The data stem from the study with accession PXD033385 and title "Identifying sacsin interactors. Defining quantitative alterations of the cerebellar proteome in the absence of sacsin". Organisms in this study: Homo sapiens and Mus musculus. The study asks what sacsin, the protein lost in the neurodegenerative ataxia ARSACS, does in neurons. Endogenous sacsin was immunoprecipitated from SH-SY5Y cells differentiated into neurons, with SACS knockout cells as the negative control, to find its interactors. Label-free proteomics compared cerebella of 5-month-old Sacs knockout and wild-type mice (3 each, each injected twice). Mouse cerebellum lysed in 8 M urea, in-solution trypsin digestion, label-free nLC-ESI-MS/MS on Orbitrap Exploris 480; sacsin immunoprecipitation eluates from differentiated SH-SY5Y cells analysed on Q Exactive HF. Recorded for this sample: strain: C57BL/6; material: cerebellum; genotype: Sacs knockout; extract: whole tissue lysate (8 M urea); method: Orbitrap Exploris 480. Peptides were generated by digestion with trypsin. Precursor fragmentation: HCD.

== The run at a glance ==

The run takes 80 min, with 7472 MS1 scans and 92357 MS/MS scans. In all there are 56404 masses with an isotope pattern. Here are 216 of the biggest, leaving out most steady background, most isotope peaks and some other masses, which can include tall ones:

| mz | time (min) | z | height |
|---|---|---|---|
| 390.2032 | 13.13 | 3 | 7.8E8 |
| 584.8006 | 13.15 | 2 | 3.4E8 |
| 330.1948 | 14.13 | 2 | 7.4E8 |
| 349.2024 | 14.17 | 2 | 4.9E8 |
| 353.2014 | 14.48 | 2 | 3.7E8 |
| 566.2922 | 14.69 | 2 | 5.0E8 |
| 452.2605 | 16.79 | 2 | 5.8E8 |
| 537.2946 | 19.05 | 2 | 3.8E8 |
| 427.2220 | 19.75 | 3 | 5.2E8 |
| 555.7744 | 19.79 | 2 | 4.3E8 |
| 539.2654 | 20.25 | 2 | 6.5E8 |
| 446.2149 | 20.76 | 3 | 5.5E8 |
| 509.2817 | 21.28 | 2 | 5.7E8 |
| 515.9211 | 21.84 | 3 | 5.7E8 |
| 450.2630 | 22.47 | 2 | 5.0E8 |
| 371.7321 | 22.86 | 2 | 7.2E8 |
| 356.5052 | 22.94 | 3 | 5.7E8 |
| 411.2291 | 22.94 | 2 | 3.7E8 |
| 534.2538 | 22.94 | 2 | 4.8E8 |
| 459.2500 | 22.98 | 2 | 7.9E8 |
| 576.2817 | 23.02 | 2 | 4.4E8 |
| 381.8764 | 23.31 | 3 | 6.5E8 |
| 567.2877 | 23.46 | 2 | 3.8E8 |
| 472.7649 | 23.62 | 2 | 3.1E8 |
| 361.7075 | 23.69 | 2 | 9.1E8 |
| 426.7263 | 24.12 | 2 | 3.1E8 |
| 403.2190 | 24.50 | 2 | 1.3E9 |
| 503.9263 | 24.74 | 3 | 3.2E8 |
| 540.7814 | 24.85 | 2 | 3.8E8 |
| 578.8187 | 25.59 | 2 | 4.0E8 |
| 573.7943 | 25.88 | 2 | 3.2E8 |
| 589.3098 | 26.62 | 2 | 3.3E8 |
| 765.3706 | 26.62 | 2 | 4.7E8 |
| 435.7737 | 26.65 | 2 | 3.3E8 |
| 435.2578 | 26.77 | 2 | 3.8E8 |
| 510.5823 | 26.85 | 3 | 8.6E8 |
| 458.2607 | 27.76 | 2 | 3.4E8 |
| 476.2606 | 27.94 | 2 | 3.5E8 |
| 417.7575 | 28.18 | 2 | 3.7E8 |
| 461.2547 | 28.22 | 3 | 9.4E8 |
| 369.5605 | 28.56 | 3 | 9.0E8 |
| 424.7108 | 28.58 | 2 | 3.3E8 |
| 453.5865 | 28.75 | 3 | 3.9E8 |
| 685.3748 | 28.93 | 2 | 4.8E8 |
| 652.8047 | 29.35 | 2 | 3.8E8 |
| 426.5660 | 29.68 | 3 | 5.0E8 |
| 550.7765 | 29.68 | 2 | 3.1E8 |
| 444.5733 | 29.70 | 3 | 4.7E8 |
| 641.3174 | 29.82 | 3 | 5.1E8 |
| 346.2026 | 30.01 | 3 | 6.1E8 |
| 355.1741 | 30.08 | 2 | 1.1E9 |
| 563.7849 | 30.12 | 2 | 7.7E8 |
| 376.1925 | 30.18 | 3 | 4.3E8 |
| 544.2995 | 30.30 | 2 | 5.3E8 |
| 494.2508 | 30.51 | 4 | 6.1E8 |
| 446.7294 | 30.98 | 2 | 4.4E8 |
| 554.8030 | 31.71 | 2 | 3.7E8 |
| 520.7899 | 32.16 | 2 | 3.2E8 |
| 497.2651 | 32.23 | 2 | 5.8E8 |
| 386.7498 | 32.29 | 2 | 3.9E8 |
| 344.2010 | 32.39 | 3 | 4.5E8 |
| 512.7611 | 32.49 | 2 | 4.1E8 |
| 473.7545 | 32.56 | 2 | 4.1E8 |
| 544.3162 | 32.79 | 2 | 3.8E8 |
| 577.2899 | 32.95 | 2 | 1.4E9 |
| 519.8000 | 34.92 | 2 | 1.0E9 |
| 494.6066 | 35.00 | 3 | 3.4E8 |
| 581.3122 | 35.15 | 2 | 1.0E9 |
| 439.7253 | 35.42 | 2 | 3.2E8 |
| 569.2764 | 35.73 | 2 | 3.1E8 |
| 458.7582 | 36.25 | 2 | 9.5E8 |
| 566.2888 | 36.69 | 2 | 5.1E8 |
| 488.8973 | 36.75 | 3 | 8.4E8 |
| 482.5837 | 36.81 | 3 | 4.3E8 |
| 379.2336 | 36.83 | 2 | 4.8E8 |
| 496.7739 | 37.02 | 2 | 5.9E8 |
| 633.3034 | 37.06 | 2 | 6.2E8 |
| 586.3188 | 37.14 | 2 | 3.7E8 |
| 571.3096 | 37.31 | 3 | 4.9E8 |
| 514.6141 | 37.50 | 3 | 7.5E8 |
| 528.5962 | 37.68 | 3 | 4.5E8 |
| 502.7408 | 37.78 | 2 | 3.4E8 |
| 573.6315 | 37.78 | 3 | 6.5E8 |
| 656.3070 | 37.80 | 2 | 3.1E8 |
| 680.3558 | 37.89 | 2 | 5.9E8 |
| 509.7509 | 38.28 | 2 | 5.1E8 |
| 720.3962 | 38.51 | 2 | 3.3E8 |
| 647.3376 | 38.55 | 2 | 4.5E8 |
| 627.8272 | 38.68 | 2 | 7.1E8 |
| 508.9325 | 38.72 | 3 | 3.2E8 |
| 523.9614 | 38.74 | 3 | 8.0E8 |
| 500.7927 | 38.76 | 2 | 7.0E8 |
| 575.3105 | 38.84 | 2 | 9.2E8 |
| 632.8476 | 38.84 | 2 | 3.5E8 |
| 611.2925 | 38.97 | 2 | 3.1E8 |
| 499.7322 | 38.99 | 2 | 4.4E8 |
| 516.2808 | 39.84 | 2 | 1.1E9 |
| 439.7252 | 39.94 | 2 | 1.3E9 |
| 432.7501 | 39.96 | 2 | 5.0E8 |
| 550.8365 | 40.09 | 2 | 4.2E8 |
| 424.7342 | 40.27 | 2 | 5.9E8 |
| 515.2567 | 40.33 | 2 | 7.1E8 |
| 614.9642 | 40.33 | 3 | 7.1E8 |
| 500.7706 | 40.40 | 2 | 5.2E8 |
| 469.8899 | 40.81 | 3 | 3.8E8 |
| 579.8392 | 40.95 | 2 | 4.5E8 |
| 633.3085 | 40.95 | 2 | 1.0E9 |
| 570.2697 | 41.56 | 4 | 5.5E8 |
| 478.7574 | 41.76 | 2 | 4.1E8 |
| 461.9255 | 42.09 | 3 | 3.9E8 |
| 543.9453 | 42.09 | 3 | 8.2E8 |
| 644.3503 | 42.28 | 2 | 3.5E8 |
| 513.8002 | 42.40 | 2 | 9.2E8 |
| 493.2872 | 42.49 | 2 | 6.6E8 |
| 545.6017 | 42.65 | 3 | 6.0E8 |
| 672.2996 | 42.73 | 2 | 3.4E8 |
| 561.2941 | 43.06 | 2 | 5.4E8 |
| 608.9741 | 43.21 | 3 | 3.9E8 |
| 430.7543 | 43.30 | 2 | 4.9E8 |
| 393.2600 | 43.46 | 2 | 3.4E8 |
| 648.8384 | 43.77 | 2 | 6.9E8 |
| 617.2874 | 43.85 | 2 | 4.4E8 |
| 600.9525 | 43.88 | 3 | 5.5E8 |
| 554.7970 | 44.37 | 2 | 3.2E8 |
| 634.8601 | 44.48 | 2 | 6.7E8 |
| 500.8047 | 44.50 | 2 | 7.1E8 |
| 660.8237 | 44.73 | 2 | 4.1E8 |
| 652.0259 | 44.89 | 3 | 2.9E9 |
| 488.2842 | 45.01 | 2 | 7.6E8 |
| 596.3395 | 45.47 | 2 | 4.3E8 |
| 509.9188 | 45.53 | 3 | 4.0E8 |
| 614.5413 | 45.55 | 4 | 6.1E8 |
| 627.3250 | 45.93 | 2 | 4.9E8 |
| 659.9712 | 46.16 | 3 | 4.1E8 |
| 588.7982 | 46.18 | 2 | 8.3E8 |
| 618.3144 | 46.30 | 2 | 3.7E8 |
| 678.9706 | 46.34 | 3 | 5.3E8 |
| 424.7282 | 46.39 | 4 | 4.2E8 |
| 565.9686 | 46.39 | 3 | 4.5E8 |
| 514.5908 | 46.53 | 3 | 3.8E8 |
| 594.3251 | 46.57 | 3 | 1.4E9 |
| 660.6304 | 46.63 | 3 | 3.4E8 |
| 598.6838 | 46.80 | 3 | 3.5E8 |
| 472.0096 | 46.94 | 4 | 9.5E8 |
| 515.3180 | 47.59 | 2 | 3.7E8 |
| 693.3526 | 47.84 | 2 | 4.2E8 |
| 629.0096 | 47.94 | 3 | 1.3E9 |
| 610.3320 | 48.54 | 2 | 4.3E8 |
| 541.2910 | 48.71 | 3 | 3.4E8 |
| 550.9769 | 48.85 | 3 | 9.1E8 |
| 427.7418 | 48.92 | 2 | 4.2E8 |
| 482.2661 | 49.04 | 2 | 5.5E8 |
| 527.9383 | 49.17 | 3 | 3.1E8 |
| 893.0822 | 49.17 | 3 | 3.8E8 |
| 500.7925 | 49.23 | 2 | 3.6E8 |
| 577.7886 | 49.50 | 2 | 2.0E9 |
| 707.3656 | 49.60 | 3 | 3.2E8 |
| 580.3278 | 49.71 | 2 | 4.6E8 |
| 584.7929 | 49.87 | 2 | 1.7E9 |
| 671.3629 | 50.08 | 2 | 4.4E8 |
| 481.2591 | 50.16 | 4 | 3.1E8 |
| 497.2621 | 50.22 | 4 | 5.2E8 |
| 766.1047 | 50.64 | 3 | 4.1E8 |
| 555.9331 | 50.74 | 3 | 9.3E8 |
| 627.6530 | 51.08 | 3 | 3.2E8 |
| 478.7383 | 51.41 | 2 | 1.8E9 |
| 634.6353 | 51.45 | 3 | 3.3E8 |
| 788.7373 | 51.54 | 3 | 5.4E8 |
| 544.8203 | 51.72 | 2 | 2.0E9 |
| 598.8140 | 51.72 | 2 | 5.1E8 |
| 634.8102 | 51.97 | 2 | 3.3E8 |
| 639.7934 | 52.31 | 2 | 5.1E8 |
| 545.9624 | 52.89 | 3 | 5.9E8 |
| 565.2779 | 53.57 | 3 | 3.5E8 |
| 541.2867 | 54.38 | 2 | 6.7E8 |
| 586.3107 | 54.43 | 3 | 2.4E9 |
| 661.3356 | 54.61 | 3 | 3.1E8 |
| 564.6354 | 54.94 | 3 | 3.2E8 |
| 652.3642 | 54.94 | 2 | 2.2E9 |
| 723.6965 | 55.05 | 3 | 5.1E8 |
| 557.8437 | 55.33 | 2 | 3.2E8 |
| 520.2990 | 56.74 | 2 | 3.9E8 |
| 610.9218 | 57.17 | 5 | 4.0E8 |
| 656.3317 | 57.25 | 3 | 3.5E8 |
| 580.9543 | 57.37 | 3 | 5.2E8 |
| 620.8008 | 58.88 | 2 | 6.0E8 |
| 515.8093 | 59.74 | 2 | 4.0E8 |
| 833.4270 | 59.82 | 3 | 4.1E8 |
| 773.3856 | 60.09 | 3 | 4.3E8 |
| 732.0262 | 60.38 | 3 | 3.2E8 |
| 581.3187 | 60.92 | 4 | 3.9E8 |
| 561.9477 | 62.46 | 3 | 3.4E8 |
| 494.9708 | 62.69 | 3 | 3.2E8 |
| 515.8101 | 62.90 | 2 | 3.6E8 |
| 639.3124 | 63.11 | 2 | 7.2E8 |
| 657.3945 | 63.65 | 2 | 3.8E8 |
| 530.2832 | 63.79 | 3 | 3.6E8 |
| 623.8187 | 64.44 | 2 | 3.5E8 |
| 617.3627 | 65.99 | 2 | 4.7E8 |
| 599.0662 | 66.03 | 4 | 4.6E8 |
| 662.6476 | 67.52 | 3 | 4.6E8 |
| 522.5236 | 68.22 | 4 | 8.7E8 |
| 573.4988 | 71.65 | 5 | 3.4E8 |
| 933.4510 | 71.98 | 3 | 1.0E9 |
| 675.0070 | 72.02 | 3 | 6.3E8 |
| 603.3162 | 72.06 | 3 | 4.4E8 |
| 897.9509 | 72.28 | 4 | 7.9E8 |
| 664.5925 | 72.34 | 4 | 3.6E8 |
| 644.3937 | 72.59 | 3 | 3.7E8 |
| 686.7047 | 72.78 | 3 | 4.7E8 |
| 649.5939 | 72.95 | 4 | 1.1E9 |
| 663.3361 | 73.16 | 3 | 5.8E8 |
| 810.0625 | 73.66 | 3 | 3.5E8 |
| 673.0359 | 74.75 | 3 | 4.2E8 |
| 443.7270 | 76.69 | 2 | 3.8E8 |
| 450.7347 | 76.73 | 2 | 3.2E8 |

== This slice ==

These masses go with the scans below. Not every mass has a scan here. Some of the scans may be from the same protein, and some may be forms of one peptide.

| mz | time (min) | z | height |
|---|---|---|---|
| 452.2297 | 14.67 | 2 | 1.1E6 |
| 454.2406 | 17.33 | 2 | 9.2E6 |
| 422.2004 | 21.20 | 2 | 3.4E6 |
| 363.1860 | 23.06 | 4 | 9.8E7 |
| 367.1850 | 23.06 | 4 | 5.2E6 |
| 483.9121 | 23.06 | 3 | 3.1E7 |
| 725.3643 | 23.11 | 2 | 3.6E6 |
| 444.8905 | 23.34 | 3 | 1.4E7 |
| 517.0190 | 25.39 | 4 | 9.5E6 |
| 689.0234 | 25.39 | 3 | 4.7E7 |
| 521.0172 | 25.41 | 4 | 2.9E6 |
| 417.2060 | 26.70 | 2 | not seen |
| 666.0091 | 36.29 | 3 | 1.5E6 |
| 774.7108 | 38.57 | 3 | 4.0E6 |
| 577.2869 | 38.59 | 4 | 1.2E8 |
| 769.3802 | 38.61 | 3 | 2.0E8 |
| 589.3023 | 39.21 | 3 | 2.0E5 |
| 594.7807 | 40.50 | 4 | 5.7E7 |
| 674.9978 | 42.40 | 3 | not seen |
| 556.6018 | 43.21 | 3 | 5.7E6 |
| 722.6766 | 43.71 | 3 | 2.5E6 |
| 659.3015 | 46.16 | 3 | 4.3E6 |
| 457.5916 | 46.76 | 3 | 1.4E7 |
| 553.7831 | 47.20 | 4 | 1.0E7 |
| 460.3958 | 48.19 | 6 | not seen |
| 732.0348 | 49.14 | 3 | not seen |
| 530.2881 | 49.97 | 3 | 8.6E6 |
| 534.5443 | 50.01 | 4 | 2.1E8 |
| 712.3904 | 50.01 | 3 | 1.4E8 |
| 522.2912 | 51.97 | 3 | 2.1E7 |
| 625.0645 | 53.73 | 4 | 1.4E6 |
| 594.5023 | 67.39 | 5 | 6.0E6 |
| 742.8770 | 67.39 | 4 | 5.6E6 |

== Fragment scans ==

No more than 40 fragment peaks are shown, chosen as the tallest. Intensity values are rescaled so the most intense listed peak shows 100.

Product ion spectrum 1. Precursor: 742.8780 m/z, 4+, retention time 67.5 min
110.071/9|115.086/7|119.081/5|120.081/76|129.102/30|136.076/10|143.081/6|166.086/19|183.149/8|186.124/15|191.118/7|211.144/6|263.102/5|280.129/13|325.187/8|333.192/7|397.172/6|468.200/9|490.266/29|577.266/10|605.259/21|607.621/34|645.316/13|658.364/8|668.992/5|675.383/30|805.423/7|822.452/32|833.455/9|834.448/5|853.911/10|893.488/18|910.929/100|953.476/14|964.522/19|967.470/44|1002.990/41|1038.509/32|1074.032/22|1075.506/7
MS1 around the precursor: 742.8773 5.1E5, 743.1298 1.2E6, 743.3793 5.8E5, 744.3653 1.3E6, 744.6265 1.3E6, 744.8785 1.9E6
Proposed peptide: VC(+57.02)HAHPTLSEAFREANLAAAFGKPINF
P(correct): 99%
Not ruled out: none in contention
Assignments:
mz,ion
110.07,imm H
115.09,int AA-CO
120.08,imm F
143.08,int AA
166.09,y(1)
183.15,int PI-CO
186.12,int GK
211.14,int PI
263.10,y(2)-NH3
280.13,y(2)
325.19,int PIN
333.19,int FGK
468.20,b(4)
490.27,y(4)
577.27,a(5)
605.26,b(5)
607.62,b(16)+++
645.32,b(17)+++
668.99,b(18)+++
675.38,y(6)
805.42,y(7)-NH3
822.45,y(7)
853.91,b(15)++
893.49,y(8)
910.93,b(16)++
964.52,y(9)
967.47,b(17)++
1002.99,b(18)++
1038.51,b(19)++
1074.03,b(20)++

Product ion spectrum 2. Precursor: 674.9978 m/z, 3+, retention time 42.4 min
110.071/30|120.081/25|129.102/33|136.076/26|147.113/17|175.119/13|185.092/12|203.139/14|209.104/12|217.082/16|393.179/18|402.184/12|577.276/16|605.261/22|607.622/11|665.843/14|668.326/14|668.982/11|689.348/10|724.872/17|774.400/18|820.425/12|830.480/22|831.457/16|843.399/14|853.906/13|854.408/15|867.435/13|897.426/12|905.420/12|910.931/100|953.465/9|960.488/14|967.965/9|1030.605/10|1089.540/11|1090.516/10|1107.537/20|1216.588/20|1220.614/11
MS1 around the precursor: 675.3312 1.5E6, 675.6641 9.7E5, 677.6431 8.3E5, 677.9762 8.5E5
Against scan 1, this peptide measures about 945.51 Da lighter. The peaks in common include scan 1's b(5), b(15)++ and b(16)++.
Proposed peptide: VC(+57.02)HAHPTLSEAFREANLA
P(correct): 90%
Not ruled out: none in contention
Assignments:
mz,ion
110.07,imm H
120.08,imm F
203.14,y(2)
209.10,int HA
217.08,int SE
393.18,b(7)-H2O++
402.18,b(7)++
605.26,b(5)
668.98,prec-H2O+++
820.43,y(7)
853.91,b(15)++
854.41,b(15)++ isotope
910.93,b(16)++
953.47,y(17)-H2O++
1089.54,y(10)-H2O
1090.52,y(10)-NH3
1107.54,y(10)
1220.61,y(11)

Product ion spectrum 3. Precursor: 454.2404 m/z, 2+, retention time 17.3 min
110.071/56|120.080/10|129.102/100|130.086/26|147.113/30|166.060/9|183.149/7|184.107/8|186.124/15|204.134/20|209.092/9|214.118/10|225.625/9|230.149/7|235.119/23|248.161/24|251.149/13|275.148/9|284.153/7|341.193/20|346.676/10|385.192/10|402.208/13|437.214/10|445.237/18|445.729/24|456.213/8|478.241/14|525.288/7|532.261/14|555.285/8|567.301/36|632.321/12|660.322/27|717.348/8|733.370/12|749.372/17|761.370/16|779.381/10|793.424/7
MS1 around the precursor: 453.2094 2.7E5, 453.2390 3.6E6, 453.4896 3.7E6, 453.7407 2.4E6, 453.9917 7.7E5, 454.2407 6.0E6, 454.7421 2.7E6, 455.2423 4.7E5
Proposed peptide: NNRFQTK
P(correct): 98%
Not ruled out: none in contention
Assignments:
mz,ion
120.08,imm F
129.10,y(1)-H2O
130.09,y(1)-NH3
147.11,y(1)
230.15,y(2)-H2O
248.16,y(2)
385.19,b(3)
445.24,prec-H2O++
445.73,prec-NH3++
532.26,b(4)
632.32,a(5)
660.32,b(5)
733.37,a(6)
761.37,b(6)
793.42,y(6)

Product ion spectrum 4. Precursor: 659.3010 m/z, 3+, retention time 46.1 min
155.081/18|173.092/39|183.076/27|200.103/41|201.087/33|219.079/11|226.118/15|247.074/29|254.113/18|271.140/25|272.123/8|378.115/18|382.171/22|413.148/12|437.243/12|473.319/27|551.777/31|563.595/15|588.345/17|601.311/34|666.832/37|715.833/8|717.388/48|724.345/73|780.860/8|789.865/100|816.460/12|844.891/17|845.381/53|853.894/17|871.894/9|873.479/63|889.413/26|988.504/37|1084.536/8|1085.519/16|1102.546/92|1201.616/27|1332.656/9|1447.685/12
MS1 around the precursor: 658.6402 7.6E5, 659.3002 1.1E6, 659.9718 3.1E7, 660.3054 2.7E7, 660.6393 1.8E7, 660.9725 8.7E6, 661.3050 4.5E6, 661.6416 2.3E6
Proposed peptide: unknown

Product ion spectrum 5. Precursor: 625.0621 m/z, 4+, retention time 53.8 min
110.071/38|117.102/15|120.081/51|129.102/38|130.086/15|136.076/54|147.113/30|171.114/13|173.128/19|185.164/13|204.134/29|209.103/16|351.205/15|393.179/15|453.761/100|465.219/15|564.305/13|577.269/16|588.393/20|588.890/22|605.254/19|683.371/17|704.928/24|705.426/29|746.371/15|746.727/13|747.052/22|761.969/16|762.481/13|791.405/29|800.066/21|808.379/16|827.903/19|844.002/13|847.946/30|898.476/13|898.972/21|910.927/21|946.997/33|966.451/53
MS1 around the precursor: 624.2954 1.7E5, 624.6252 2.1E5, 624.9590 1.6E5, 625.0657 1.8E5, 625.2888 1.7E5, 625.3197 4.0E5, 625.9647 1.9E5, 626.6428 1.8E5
Proposed peptide: VC(+57.02)HAHPTLSEAFREANLAAAFGK
P(correct): 99%
Not ruled out: none in contention
Assignments:
mz,ion
110.07,imm H
120.08,imm F
129.10,y(1)-H2O
130.09,y(1)-NH3
147.11,y(1)
204.13,y(2)
209.10,int HA
351.21,y(3)
393.18,b(7)-H2O++
564.31,y(6)
577.27,a(5)
605.25,b(5)
683.37,y(13)++
746.73,y(21)+++
791.41,y(15)++
800.07,y(22)+++
847.95,y(16)++
898.48,y(17)++
898.97,y(17)++ isotope
910.93,b(16)++
947.00,y(18)++

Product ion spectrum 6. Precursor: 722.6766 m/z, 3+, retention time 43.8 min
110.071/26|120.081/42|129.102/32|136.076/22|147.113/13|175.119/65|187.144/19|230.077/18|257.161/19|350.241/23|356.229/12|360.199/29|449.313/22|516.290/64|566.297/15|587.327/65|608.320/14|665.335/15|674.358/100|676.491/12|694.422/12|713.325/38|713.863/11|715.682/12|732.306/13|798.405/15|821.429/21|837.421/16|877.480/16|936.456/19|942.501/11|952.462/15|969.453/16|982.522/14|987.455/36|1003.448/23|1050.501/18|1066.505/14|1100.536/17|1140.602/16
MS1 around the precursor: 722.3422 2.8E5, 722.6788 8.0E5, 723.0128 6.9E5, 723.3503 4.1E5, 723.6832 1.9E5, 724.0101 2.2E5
Proposed peptide: LTGFH(+15.99)ETSNINDFSAGVANR
P(correct): 30%
Not ruled out: none in contention
Assignments:
mz,ion
110.07,imm H
120.08,imm F
175.12,y(1)
187.14,a(2)
230.08,int ND
360.20,y(3)
516.29,y(5)
587.33,y(6)
674.36,y(7)
821.43,y(8)
936.46,y(9)
987.46,b(19)-H2O++
1003.45,b(9)
1050.50,y(10)

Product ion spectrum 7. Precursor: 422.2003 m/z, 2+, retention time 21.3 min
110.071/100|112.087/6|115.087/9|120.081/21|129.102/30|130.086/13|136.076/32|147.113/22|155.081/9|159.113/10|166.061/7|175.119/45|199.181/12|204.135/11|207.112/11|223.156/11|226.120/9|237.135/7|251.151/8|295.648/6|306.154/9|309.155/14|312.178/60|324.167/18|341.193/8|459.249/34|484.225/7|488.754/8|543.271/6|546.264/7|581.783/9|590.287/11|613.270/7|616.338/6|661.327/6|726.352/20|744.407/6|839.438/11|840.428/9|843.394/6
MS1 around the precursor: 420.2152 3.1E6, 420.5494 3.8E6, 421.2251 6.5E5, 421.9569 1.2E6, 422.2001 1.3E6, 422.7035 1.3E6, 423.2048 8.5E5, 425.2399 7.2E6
Proposed peptide: YHMAHGK
P(correct): 95%
Not ruled out: none in contention
Assignments:
mz,ion
110.07,imm H
129.10,y(1)-H2O
130.09,y(1)-NH3
136.08,imm Y
147.11,y(1)
204.14,y(2)
324.17,y(3)-NH3
341.19,y(3)
543.27,y(5)
843.39,prec

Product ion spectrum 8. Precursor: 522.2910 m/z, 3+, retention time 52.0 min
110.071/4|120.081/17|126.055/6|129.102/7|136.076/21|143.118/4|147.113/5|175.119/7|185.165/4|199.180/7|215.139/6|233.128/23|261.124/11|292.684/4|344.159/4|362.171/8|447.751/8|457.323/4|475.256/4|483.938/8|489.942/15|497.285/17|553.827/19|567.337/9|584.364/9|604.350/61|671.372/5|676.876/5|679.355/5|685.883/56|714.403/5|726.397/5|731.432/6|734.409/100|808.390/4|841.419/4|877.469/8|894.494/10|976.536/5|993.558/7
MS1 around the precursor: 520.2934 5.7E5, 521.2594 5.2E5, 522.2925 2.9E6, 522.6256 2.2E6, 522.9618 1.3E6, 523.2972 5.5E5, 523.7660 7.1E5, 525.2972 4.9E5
Proposed peptide: PPYTIVYFPVRGR
P(correct): 99%
Not ruled out: none in contention
Assignments:
mz,ion
120.08,imm F
136.08,imm Y
175.12,y(1)
215.14,int TI
233.13,int PY-CO
261.12,int PY
292.68,y(5)++
344.16,int PYT-H2O
362.17,int PYT
447.75,y(7)++
475.26,int PYTI
489.94,y(12)+++
497.29,y(8)++
553.83,y(9)++
567.34,y(5)-NH3
584.36,y(5)
604.35,y(10)++
671.37,b(6)
676.88,y(11)-H2O++
685.88,y(11)++
714.40,y(6)-NH3
731.43,y(6)
734.41,y(12)++
877.47,y(7)-NH3
894.49,y(7)
976.54,y(8)-NH3
993.56,y(8)

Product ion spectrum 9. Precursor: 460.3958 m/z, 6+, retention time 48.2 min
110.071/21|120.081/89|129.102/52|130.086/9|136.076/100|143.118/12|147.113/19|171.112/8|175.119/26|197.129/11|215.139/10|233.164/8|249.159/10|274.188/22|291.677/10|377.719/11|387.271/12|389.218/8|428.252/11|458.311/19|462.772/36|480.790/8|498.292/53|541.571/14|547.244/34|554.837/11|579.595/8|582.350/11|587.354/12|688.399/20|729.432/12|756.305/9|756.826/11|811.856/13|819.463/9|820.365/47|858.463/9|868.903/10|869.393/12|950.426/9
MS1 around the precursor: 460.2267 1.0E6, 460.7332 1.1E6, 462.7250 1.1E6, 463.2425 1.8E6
Proposed peptide: KGYFEDRRPSANCDPYAVTEAIVR
P(correct): 90%
Not ruled out: none in contention
Assignments:
mz,ion
120.08,imm F
136.08,imm Y
143.12,int AV-CO
171.11,int AV
175.12,y(1)
274.19,y(2)
387.27,y(3)
458.31,y(4)
547.24,b(14)+++
579.60,b(15)+++
587.35,y(5)
688.40,y(6)
811.86,b(14)-NH3++
820.37,b(14)++
868.90,b(15)++
950.43,b(16)++

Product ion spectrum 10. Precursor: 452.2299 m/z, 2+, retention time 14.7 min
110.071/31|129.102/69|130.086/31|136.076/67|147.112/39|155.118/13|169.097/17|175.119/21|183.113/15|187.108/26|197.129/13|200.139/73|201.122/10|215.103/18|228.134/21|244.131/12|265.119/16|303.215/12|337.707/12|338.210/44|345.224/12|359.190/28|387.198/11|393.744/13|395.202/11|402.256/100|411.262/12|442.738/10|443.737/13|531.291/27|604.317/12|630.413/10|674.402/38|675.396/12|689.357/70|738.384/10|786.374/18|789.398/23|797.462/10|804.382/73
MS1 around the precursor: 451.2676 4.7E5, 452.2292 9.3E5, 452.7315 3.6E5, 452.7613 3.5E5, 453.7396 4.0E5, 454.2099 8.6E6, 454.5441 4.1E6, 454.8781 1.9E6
Proposed peptide: VDGTGEGLR
P(correct): 99%
Not ruled out: none in contention
Assignments:
mz,ion
175.12,y(1)
187.11,a(2)
215.10,b(2)
244.13,a(3)
345.22,y(3)
531.29,y(5)
689.36,y(7)
786.37,y(8)-H2O
804.38,y(8)

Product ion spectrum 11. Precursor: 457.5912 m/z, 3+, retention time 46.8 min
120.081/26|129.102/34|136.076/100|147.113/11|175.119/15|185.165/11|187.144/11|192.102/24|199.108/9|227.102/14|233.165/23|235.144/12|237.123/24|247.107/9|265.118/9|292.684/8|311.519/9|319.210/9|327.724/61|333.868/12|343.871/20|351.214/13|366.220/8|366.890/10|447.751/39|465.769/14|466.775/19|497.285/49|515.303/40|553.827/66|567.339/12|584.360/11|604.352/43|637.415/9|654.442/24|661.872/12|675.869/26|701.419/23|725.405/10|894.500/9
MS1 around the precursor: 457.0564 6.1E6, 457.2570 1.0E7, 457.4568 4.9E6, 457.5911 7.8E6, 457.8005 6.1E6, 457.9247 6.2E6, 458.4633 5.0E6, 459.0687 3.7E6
Relative to scan 8, this peptide measures about 194.10 Da lighter. Recurring here: that scan's y(1), y(5), y(5)++, y(7), y(7)++, y(8)++, y(9)++ and y(10)++.
Proposed peptide: YTIVYFPVRGR
P(correct): 99%
Not ruled out: none in contention
Assignments:
mz,ion
120.08,imm F
136.08,imm Y
175.12,y(1)
237.12,a(2)
247.11,b(2)-H2O
265.12,b(2)
292.68,y(5)++
366.22,y(6)++
447.75,y(7)++
497.29,y(8)++
553.83,y(9)++
567.34,y(5)-NH3
584.36,y(5)
604.35,y(10)++
894.50,y(7)

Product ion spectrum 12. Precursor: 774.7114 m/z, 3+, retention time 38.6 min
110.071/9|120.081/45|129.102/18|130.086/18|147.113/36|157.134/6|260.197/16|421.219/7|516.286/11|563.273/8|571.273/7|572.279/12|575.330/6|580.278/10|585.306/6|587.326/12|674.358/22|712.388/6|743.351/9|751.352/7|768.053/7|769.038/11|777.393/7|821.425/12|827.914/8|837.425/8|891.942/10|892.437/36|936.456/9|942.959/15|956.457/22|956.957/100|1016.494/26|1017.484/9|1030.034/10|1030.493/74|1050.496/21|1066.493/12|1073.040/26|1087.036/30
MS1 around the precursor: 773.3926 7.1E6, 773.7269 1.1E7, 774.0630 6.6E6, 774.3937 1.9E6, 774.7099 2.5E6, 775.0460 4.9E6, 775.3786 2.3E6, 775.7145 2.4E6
Proposed peptide: no peptide assigned

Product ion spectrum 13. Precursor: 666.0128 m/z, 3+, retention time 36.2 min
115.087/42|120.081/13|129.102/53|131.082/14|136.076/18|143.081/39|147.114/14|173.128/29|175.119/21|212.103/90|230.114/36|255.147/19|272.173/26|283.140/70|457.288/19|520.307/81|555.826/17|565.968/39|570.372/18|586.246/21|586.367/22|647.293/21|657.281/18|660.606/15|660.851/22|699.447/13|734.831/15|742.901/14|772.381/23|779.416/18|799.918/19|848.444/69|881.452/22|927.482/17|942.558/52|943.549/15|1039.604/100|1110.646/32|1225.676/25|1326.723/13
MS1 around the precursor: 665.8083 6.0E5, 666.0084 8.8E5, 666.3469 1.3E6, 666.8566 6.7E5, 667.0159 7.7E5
Proposed peptide: AASAPNASTDAPPFQLGKPR
P(correct): 99%
Not ruled out: none in contention
Assignments:
mz,ion
115.09,a(2)
120.08,imm F
143.08,b(2)
175.12,y(1)
212.10,b(3)-H2O
230.11,b(3)
255.15,y(2)-NH3
272.17,y(2)
283.14,b(4)-H2O
457.29,y(4)
520.31,y(9)++
555.83,y(10)++
570.37,y(5)
586.25,int PNASTD
742.90,y(14)++
799.92,y(15)++
848.44,y(16)++
927.48,y(18)++
942.56,y(8)
1039.60,y(9)
1110.65,y(10)
1225.68,y(11)
1326.72,y(12)

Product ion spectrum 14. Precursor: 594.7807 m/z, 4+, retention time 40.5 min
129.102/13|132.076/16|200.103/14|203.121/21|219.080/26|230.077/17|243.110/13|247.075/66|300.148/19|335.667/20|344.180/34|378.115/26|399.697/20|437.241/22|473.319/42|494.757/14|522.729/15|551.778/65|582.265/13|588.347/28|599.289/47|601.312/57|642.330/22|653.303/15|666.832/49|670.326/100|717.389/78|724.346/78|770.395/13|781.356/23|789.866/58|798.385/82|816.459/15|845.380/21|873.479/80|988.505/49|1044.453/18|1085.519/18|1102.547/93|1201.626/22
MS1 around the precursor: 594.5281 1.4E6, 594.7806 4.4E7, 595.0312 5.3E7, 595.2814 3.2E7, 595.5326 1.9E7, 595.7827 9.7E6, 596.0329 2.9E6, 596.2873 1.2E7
Proposed peptide: NQREAAQMDMVNDGVEDLRGK
P(correct): 99%
Not ruled out: none in contention
Assignments:
mz,ion
129.10,y(1)-H2O
200.10,int AQ
219.08,int MD-CO
230.08,int ND
243.11,b(2)
247.08,int MD
300.15,b(5)++
335.67,b(6)++
378.12,int MDM
399.70,b(7)++
437.24,y(8)++
473.32,y(4)
494.76,y(9)++
522.73,b(9)++
551.78,y(10)++
582.27,b(5)-NH3
588.35,y(5)
599.29,b(5)
601.31,y(11)++
642.33,a(6)
653.30,b(6)-NH3
666.83,y(12)++
670.33,b(6)
717.39,y(6)
724.35,y(13)++
770.40,a(7)
781.36,b(7)-NH3
789.87,y(14)++
798.39,b(7)
816.46,y(7)
845.38,y(15)-NH3++
873.48,y(8)
988.51,y(9)
1044.45,b(9)
1085.52,y(10)-NH3
1102.55,y(10)
1201.63,y(11)

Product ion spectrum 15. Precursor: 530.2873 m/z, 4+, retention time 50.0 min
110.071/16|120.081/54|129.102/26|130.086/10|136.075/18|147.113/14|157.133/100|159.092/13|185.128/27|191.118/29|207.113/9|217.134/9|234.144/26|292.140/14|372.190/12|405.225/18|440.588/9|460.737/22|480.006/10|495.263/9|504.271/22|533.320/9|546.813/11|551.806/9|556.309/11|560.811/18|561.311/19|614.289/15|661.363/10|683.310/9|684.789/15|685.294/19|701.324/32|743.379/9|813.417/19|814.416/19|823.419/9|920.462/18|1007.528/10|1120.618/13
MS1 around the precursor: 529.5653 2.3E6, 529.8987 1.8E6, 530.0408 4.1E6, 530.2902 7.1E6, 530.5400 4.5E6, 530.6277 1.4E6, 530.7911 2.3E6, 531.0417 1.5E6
Proposed peptide: ALPGHLKPFETLLSQNQ(-17.03)GGK
P(correct): 15%
Not ruled out: ALPGHLKPFETLLSQN(-17.03)QGGK - 15%; ALPGHLKPFETLLSQ(-17.03)NQGGK - 10%
Too few site-determining ions to place the modification firmly.
Assignments (best match):
mz,ion
110.07,imm H
120.08,imm F
129.10,y(1)-H2O
130.09,y(1)-NH3
147.11,y(1)
157.13,a(2)
185.13,b(2)
292.14,int PGH
372.19,y(4)
405.23,int LPGH
533.32,int PGHLK
614.29,y(6)
683.31,y(7)-H2O
701.32,y(7)
814.42,y(8)

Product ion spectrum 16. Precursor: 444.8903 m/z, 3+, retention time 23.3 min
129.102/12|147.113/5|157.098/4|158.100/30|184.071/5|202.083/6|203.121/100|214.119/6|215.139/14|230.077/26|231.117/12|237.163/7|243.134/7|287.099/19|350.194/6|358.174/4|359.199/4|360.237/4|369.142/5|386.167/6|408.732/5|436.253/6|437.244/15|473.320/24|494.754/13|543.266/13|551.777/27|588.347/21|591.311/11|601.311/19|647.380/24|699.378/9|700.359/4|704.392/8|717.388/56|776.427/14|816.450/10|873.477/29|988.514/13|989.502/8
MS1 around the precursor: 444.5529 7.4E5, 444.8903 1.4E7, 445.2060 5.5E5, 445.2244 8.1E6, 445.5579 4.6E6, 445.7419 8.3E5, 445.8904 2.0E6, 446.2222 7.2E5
Relative to scan 14, the neutral mass is about 1043.44 Da lighter. Shared peaks include scan 14's y(6), y(7), y(8), y(8)++, y(9), y(9)++, y(10)++ and y(11)++.
Proposed peptide: MVNDGVEDLRGK
P(correct): 99%
Not ruled out: none in contention
Assignments:
mz,ion
129.10,y(1)-H2O
147.11,y(1)
157.10,int GV
202.08,int ND-CO
203.12,a(2)
214.12,int VN
230.08,int ND
231.12,b(2)
237.16,y(4)++
287.10,int NDG
350.19,y(6)-H2O++
359.20,y(6)++
360.24,y(3)
386.17,int VNDG
408.73,y(7)++
437.24,y(8)++
473.32,y(4)
494.75,y(9)++
543.27,y(10)-NH3++
551.78,y(10)++
588.35,y(5)
601.31,y(11)++
699.38,y(6)-H2O
700.36,y(6)-NH3
717.39,y(6)
816.45,y(7)
873.48,y(8)
988.51,y(9)

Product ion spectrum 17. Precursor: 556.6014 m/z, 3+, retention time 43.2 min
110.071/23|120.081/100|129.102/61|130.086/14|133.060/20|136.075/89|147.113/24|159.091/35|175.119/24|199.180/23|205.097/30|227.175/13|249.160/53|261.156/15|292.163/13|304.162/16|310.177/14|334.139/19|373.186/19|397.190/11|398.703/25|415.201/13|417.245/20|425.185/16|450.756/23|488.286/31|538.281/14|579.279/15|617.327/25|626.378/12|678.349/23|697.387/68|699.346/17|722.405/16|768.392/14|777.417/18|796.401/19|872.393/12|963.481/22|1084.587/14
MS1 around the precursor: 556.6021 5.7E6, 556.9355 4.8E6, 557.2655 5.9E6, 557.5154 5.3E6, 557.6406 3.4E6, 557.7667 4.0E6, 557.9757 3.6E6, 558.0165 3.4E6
Proposed peptide: LLNETGDEPFQYKN
P(correct): 85%
Not ruled out: none in contention
Assignments:
mz,ion
120.08,imm F
133.06,y(1)
136.08,imm Y
199.18,a(2)
227.18,b(2)
261.16,y(2)
373.19,int PFQ
398.70,y(6)++
699.35,y(5)
796.40,y(6)
872.39,b(8)

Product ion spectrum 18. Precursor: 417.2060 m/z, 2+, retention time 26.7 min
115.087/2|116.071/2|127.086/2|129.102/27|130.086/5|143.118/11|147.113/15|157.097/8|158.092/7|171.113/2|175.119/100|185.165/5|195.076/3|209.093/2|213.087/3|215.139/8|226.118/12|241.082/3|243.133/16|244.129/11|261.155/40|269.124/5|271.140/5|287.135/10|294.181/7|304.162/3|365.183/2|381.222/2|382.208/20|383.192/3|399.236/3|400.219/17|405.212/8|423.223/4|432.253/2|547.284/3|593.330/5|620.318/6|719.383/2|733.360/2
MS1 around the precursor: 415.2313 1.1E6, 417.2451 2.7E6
Proposed peptide: EE(-18.01)GIEFK
P(correct): 20%
Not ruled out: E(-18.01)EGIEFK - 20%
Too few site-determining ions to place the modification firmly.
Assignments (best match):
mz,ion
129.10,y(1)-H2O
130.09,y(1)-NH3
147.11,y(1)
213.09,a(2)
241.08,b(2)
294.18,y(2)
405.21,y(3)-H2O
423.22,y(3)
593.33,y(5)

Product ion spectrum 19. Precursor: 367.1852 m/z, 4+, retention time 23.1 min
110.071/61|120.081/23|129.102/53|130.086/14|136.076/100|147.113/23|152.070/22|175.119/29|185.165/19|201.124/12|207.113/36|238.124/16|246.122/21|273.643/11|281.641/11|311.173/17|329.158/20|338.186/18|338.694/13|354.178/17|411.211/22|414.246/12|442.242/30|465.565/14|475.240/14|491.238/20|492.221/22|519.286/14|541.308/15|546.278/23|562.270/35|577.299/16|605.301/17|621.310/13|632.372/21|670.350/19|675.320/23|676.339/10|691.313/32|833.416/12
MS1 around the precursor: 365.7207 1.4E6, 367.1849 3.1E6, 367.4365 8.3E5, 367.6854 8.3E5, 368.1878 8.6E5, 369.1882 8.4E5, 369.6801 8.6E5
Proposed peptide: AYGRDIVEAH(+15.99)YR
P(correct): 65%
Not ruled out: none in contention
Assignments:
mz,ion
110.07,imm H
136.08,imm Y
175.12,y(1)
207.11,a(2)
246.12,y(3)++
281.64,y(4)++
329.16,int GRD
338.19,y(2)
411.21,y(10)+++
442.24,int GRDI
465.57,y(11)+++
491.24,y(3)
492.22,int YGRD
562.27,y(4)
676.34,b(6)
691.31,y(5)

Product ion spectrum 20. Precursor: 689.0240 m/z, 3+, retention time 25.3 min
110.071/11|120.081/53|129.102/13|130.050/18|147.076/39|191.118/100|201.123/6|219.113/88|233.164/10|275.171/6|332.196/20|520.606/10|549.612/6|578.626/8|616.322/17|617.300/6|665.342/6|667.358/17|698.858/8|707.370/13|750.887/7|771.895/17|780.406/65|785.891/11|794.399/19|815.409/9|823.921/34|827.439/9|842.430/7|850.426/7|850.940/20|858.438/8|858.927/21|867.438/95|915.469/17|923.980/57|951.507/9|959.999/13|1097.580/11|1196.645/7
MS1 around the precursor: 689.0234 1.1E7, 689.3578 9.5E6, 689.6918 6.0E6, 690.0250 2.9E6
Proposed peptide: AFLSSPEHVNRPINGNGKQ
P(correct): 99%
Not ruled out: none in contention
Assignments:
mz,ion
110.07,imm H
120.08,imm F
130.05,y(1)-NH3
147.08,y(1)
191.12,a(2)
201.12,int LS
219.11,b(2)
275.17,y(2)
332.20,b(3)
578.63,y(16)+++
616.32,y(17)+++
617.30,y(6)
665.34,y(18)+++
667.36,y(12)++
771.90,y(14)-NH3++
780.41,y(14)++
815.41,y(15)-NH3++
823.92,y(15)++
827.44,y(8)
858.44,b(16)-H2O++
858.93,b(16)-NH3++
867.44,b(16)++
915.47,y(17)-NH3++
923.98,y(17)++
960.00,b(18)++
1097.58,y(10)
1196.65,y(11)

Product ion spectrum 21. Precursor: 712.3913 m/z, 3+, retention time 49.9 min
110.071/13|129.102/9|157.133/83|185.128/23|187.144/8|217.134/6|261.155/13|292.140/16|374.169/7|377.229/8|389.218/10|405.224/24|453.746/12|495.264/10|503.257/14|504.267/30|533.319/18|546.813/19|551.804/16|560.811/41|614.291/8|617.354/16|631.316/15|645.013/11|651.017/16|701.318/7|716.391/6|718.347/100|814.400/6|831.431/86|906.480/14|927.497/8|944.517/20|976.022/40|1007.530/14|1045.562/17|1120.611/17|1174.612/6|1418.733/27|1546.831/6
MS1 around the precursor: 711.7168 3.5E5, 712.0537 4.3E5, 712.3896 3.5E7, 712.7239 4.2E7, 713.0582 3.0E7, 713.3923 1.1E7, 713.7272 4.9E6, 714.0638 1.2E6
Proposed peptide: ALPGHLKPFETLLSQNQGGK
P(correct): 99%
Not ruled out: none in contention
Assignments:
mz,ion
110.07,imm H
129.10,y(1)-H2O
157.13,a(2)
185.13,b(2)
261.16,y(3)
292.14,int PGH
374.17,int PFE
389.22,y(4)
405.22,int LPGH
503.26,y(5)
533.32,int PGHLK
614.29,y(6)-NH3
631.32,y(6)
651.02,y(18)+++
701.32,y(7)-NH3
718.35,y(7)
814.40,y(8)-NH3
831.43,y(8)
927.50,y(17)++
944.52,y(9)
976.02,y(18)++
1045.56,y(10)
1174.61,y(11)
1418.73,y(13)
1546.83,y(14)

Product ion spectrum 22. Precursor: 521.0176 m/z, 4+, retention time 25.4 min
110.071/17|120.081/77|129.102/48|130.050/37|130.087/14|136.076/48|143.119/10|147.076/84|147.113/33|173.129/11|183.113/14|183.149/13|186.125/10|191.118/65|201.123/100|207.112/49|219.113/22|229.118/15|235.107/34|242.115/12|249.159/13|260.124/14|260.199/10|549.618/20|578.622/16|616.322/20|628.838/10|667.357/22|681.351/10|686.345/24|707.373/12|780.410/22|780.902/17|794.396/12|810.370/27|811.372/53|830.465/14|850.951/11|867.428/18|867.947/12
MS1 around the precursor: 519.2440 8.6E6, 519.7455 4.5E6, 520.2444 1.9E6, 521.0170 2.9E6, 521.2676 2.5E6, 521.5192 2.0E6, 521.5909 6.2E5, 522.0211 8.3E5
Proposed peptide: unassigned

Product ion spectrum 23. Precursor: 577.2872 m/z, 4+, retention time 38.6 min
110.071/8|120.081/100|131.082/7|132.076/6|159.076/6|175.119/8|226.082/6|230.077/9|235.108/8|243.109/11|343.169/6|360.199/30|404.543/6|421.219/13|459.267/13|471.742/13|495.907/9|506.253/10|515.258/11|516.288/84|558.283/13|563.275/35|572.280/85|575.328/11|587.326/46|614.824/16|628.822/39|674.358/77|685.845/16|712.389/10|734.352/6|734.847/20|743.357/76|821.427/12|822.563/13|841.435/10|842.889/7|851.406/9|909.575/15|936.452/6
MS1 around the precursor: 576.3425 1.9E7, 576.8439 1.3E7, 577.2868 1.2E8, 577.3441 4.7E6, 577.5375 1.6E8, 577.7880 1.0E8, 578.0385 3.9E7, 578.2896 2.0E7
Proposed peptide: RLTGFHETSNINDFSAGVANR
P(correct): 99%
Not ruled out: none in contention
Assignments:
mz,ion
110.07,imm H
120.08,imm F
131.08,int TG-CO
159.08,int TG
175.12,y(1)
230.08,int ND
235.11,int FS
343.17,y(3)-NH3
360.20,y(3)
421.22,b(7)++
459.27,y(4)
471.74,b(8)++
495.91,b(13)+++
506.25,b(9)-H2O++
515.26,b(9)++
516.29,y(5)
563.28,b(10)-H2O++
572.28,b(10)++
575.33,b(5)
587.33,y(6)
628.82,b(11)++
674.36,y(7)
685.85,b(12)++
712.39,b(6)
734.35,b(13)-H2O++
734.85,b(13)-NH3++
743.36,b(13)++
821.43,y(8)
841.44,b(7)
851.41,b(15)-H2O++
936.45,y(9)

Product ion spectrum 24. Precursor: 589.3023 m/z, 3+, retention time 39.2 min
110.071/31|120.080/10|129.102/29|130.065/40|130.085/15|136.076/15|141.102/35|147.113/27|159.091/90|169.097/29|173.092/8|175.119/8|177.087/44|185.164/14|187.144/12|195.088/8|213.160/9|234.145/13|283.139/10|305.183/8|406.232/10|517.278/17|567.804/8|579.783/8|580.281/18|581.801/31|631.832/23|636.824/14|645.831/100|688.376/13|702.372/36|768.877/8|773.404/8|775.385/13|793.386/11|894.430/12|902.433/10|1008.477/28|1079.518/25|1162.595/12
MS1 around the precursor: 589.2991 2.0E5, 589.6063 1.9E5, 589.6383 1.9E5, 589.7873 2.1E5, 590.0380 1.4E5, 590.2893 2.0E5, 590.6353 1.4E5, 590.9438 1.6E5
Proposed peptide: HGTLRPGVTNEQLWSA
P(correct): 90%
Not ruled out: none in contention
Assignments:
mz,ion
110.07,imm H
159.09,imm W
177.09,y(2)
195.09,b(2)
517.28,b(10)++
581.80,b(11)++
636.82,b(12)-H2O++
645.83,b(12)++
702.37,b(13)++
1162.60,b(11)

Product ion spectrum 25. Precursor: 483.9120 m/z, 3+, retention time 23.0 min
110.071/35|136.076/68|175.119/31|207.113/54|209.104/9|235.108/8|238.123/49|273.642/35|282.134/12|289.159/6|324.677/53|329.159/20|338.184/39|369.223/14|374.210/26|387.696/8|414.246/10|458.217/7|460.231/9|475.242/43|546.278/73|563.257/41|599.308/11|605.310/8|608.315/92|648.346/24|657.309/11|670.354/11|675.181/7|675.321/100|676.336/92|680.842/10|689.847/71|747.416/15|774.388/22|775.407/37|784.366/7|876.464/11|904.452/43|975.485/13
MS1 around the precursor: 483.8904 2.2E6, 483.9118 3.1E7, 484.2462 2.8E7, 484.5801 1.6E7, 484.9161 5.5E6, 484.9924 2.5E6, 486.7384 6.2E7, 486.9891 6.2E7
Proposed peptide: AYGRDIVEAHYR
P(correct): 99%
Not ruled out: none in contention
Assignments:
mz,ion
110.07,imm H
136.08,imm Y
175.12,y(1)
207.11,a(2)
209.10,int AH
235.11,b(2)
238.12,y(3)++
273.64,y(4)++
282.13,b(5)++
329.16,y(5)-H2O++
338.18,y(2)
387.70,y(6)++
458.22,y(3)-NH3
460.23,y(11)+++
475.24,y(3)
546.28,y(4)
563.26,b(5)
599.31,y(10)-H2O++
608.32,y(10)++
648.35,a(6)
657.31,y(5)-H2O
675.32,y(5)
676.34,b(6)
680.84,y(11)-H2O++
689.85,y(11)++
747.42,a(7)
774.39,y(6)
775.41,b(7)
904.45,b(8)
975.49,b(9)

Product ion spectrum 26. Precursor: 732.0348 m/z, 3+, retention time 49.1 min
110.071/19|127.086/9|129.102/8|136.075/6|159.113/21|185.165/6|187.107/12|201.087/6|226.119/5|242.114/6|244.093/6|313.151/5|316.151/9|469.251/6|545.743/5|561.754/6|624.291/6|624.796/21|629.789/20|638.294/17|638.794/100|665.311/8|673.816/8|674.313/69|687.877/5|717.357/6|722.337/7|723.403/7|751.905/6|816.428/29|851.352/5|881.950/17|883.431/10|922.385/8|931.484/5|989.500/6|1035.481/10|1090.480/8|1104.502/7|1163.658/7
Proposed peptide: STDRVLGAHILGPGAGEMVNEA
P(correct): 90%
Not ruled out: none in contention
Assignments:
mz,ion
110.07,imm H
201.09,y(2)-H2O
226.12,int PGA
469.25,b(9)++
687.88,b(14)++
723.40,b(15)++
751.91,b(16)++
816.43,b(17)++
881.95,b(18)++
931.48,b(19)++
1163.66,b(11)

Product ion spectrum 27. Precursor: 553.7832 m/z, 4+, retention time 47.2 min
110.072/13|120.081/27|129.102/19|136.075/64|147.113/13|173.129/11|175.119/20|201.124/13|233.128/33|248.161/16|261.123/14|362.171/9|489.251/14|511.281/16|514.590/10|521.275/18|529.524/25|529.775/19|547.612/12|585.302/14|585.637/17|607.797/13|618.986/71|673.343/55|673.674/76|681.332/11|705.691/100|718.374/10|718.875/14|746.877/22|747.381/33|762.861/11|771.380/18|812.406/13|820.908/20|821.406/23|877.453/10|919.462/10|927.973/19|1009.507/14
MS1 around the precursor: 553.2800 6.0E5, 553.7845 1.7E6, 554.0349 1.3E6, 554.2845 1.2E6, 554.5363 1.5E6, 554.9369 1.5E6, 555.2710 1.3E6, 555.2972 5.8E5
Against scan 8, the neutral mass is about 647.25 Da heavier. The peaks in common include scan 8's y(1). Moved by the same mass, divided by the ion's charge: that scan's y(7)++ to 771.38 (y(12)++ here), y(8)++ to 820.91 (y(13)++ here), y(9)++ to 877.45 (y(14)++ here), y(10)++ to 927.97 (y(15)++ here), y(11)++ to 1009.51 (y(16)++ here).
Proposed peptide: PPYTIVYFPVRGRC(+57.02)EAMR
P(correct): 90%
Not ruled out: none in contention
Assignments:
mz,ion
120.08,imm F
136.08,imm Y
175.12,y(1)
233.13,int PY-CO
261.12,int PY
362.17,int PYT
514.59,y(12)+++
529.52,y(17)++++
529.78,y(17)++++ isotope
547.61,y(13)+++
585.30,y(14)+++
585.64,y(14)+++ isotope
607.80,y(10)-NH3++
618.99,y(15)+++
673.34,y(16)+++
673.67,y(16)+++ isotope
681.33,y(11)-NH3++
705.69,y(17)+++
762.86,y(12)-NH3++
771.38,y(12)++
812.41,y(13)-NH3++
820.91,y(13)++
821.41,y(13)++ isotope
877.45,y(14)++
919.46,y(15)-NH3++
927.97,y(15)++
1009.51,y(16)++

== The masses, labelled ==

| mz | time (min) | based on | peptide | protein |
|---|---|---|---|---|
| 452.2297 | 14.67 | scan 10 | VDGTGEGLR | Glul |
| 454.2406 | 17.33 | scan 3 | NNRFQTK | Dld |
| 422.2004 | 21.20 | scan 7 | YHMAHGK | Dld |
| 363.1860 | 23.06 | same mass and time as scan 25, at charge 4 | AYGRDIVEAHYR | Glul |
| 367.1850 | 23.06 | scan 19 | AYGRDIVEAH(+15.99)YR (uncertain) | Glul, if the peptide is right |
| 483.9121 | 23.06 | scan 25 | AYGRDIVEAHYR | Glul |
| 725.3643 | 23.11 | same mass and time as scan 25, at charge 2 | AYGRDIVEAHYR | Glul |
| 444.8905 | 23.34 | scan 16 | MVNDGVEDLRGK | Gstp1 (or a close relative) |
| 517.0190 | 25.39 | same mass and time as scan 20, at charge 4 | AFLSSPEHVNRPINGNGKQ | Gstp1 (or a close relative) |
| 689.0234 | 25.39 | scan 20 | AFLSSPEHVNRPINGNGKQ | Gstp1 (or a close relative) |
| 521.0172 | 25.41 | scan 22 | unlabelled | - |
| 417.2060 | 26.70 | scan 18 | EE(-18.01)GIEFK (only a guess) | Dld, if the peptide is right |
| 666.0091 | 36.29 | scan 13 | AASAPNASTDAPPFQLGKPR | Sfxn5 |
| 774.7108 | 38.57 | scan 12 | unlabelled | - |
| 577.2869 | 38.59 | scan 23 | RLTGFHETSNINDFSAGVANR | Glul |
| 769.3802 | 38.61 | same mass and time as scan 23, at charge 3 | RLTGFHETSNINDFSAGVANR | Glul |
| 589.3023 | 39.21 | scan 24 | HGTLRPGVTNEQLWSA | Sfxn5 |
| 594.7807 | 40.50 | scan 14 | NQREAAQMDMVNDGVEDLRGK | Gstp1 |
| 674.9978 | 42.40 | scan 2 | VC(+57.02)HAHPTLSEAFREANLA | Dld |
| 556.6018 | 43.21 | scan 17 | LLNETGDEPFQYKN | Glul |
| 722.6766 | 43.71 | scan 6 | LTGFH(+15.99)ETSNINDFSAGVANR (only a guess) | Glul, if the peptide is right |
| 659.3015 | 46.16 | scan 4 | unlabelled | - |
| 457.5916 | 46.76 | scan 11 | YTIVYFPVRGR | Gstp1 |
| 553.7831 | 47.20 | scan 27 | PPYTIVYFPVRGRC(+57.02)EAMR | Gstp1 |
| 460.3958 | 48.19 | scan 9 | KGYFEDRRPSANCDPYAVTEAIVR | Glul |
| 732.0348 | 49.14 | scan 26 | STDRVLGAHILGPGAGEMVNEA | Dld |
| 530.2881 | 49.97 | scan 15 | ALPGHLKPFETLLSQNQ(-17.03)GGK (only a guess) | Gstp1 (or a close relative), if the peptide is right |
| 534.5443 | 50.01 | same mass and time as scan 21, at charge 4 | ALPGHLKPFETLLSQNQGGK | Gstp1 (or a close relative) |
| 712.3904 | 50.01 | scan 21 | ALPGHLKPFETLLSQNQGGK | Gstp1 (or a close relative) |
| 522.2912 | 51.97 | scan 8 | PPYTIVYFPVRGR | Gstp1 |
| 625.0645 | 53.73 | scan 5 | VC(+57.02)HAHPTLSEAFREANLAAAFGK | Dld |
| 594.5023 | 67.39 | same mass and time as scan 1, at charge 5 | VC(+57.02)HAHPTLSEAFREANLAAAFGKPINF | Dld |
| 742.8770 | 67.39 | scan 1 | VC(+57.02)HAHPTLSEAFREANLAAAFGKPINF | Dld |

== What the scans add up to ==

- Scans 1, 2, 3, 5, 7 and 26: 6 peptides of Dihydrolipoyl dehydrogenase, mitochondrial (Dld, O08749). These scans cover residues 98-104, 340-346, 446-467 and 483-509 of its 509 residues. Scan 18 may belong here too.
- Scans 8, 11, 14, 16, 20, 21 and 27: 7 peptides of Glutathione S-transferase P 1 (Gstp1, P19157). These scans cover residues 2-19, 83-103, 122-141 and 192-210 of its 210 residues. 3 of the peptides could also come from a close relative. Scan 15 may belong here too.
- Scans 9, 10, 17, 23 and 25: 5 peptides of Glutamine synthetase (Glul, P15105). These scans cover residues 33-41, 170-181, 299-319, 334-357 and 360-373 of its 373 residues. Scans 6 and 19 may belong here too.
- Scans 13 and 24: 2 peptides of Sideroflexin-5 (Sfxn5, Q925N0). These scans cover residues 14-33 and 74-89 of its 342 residues.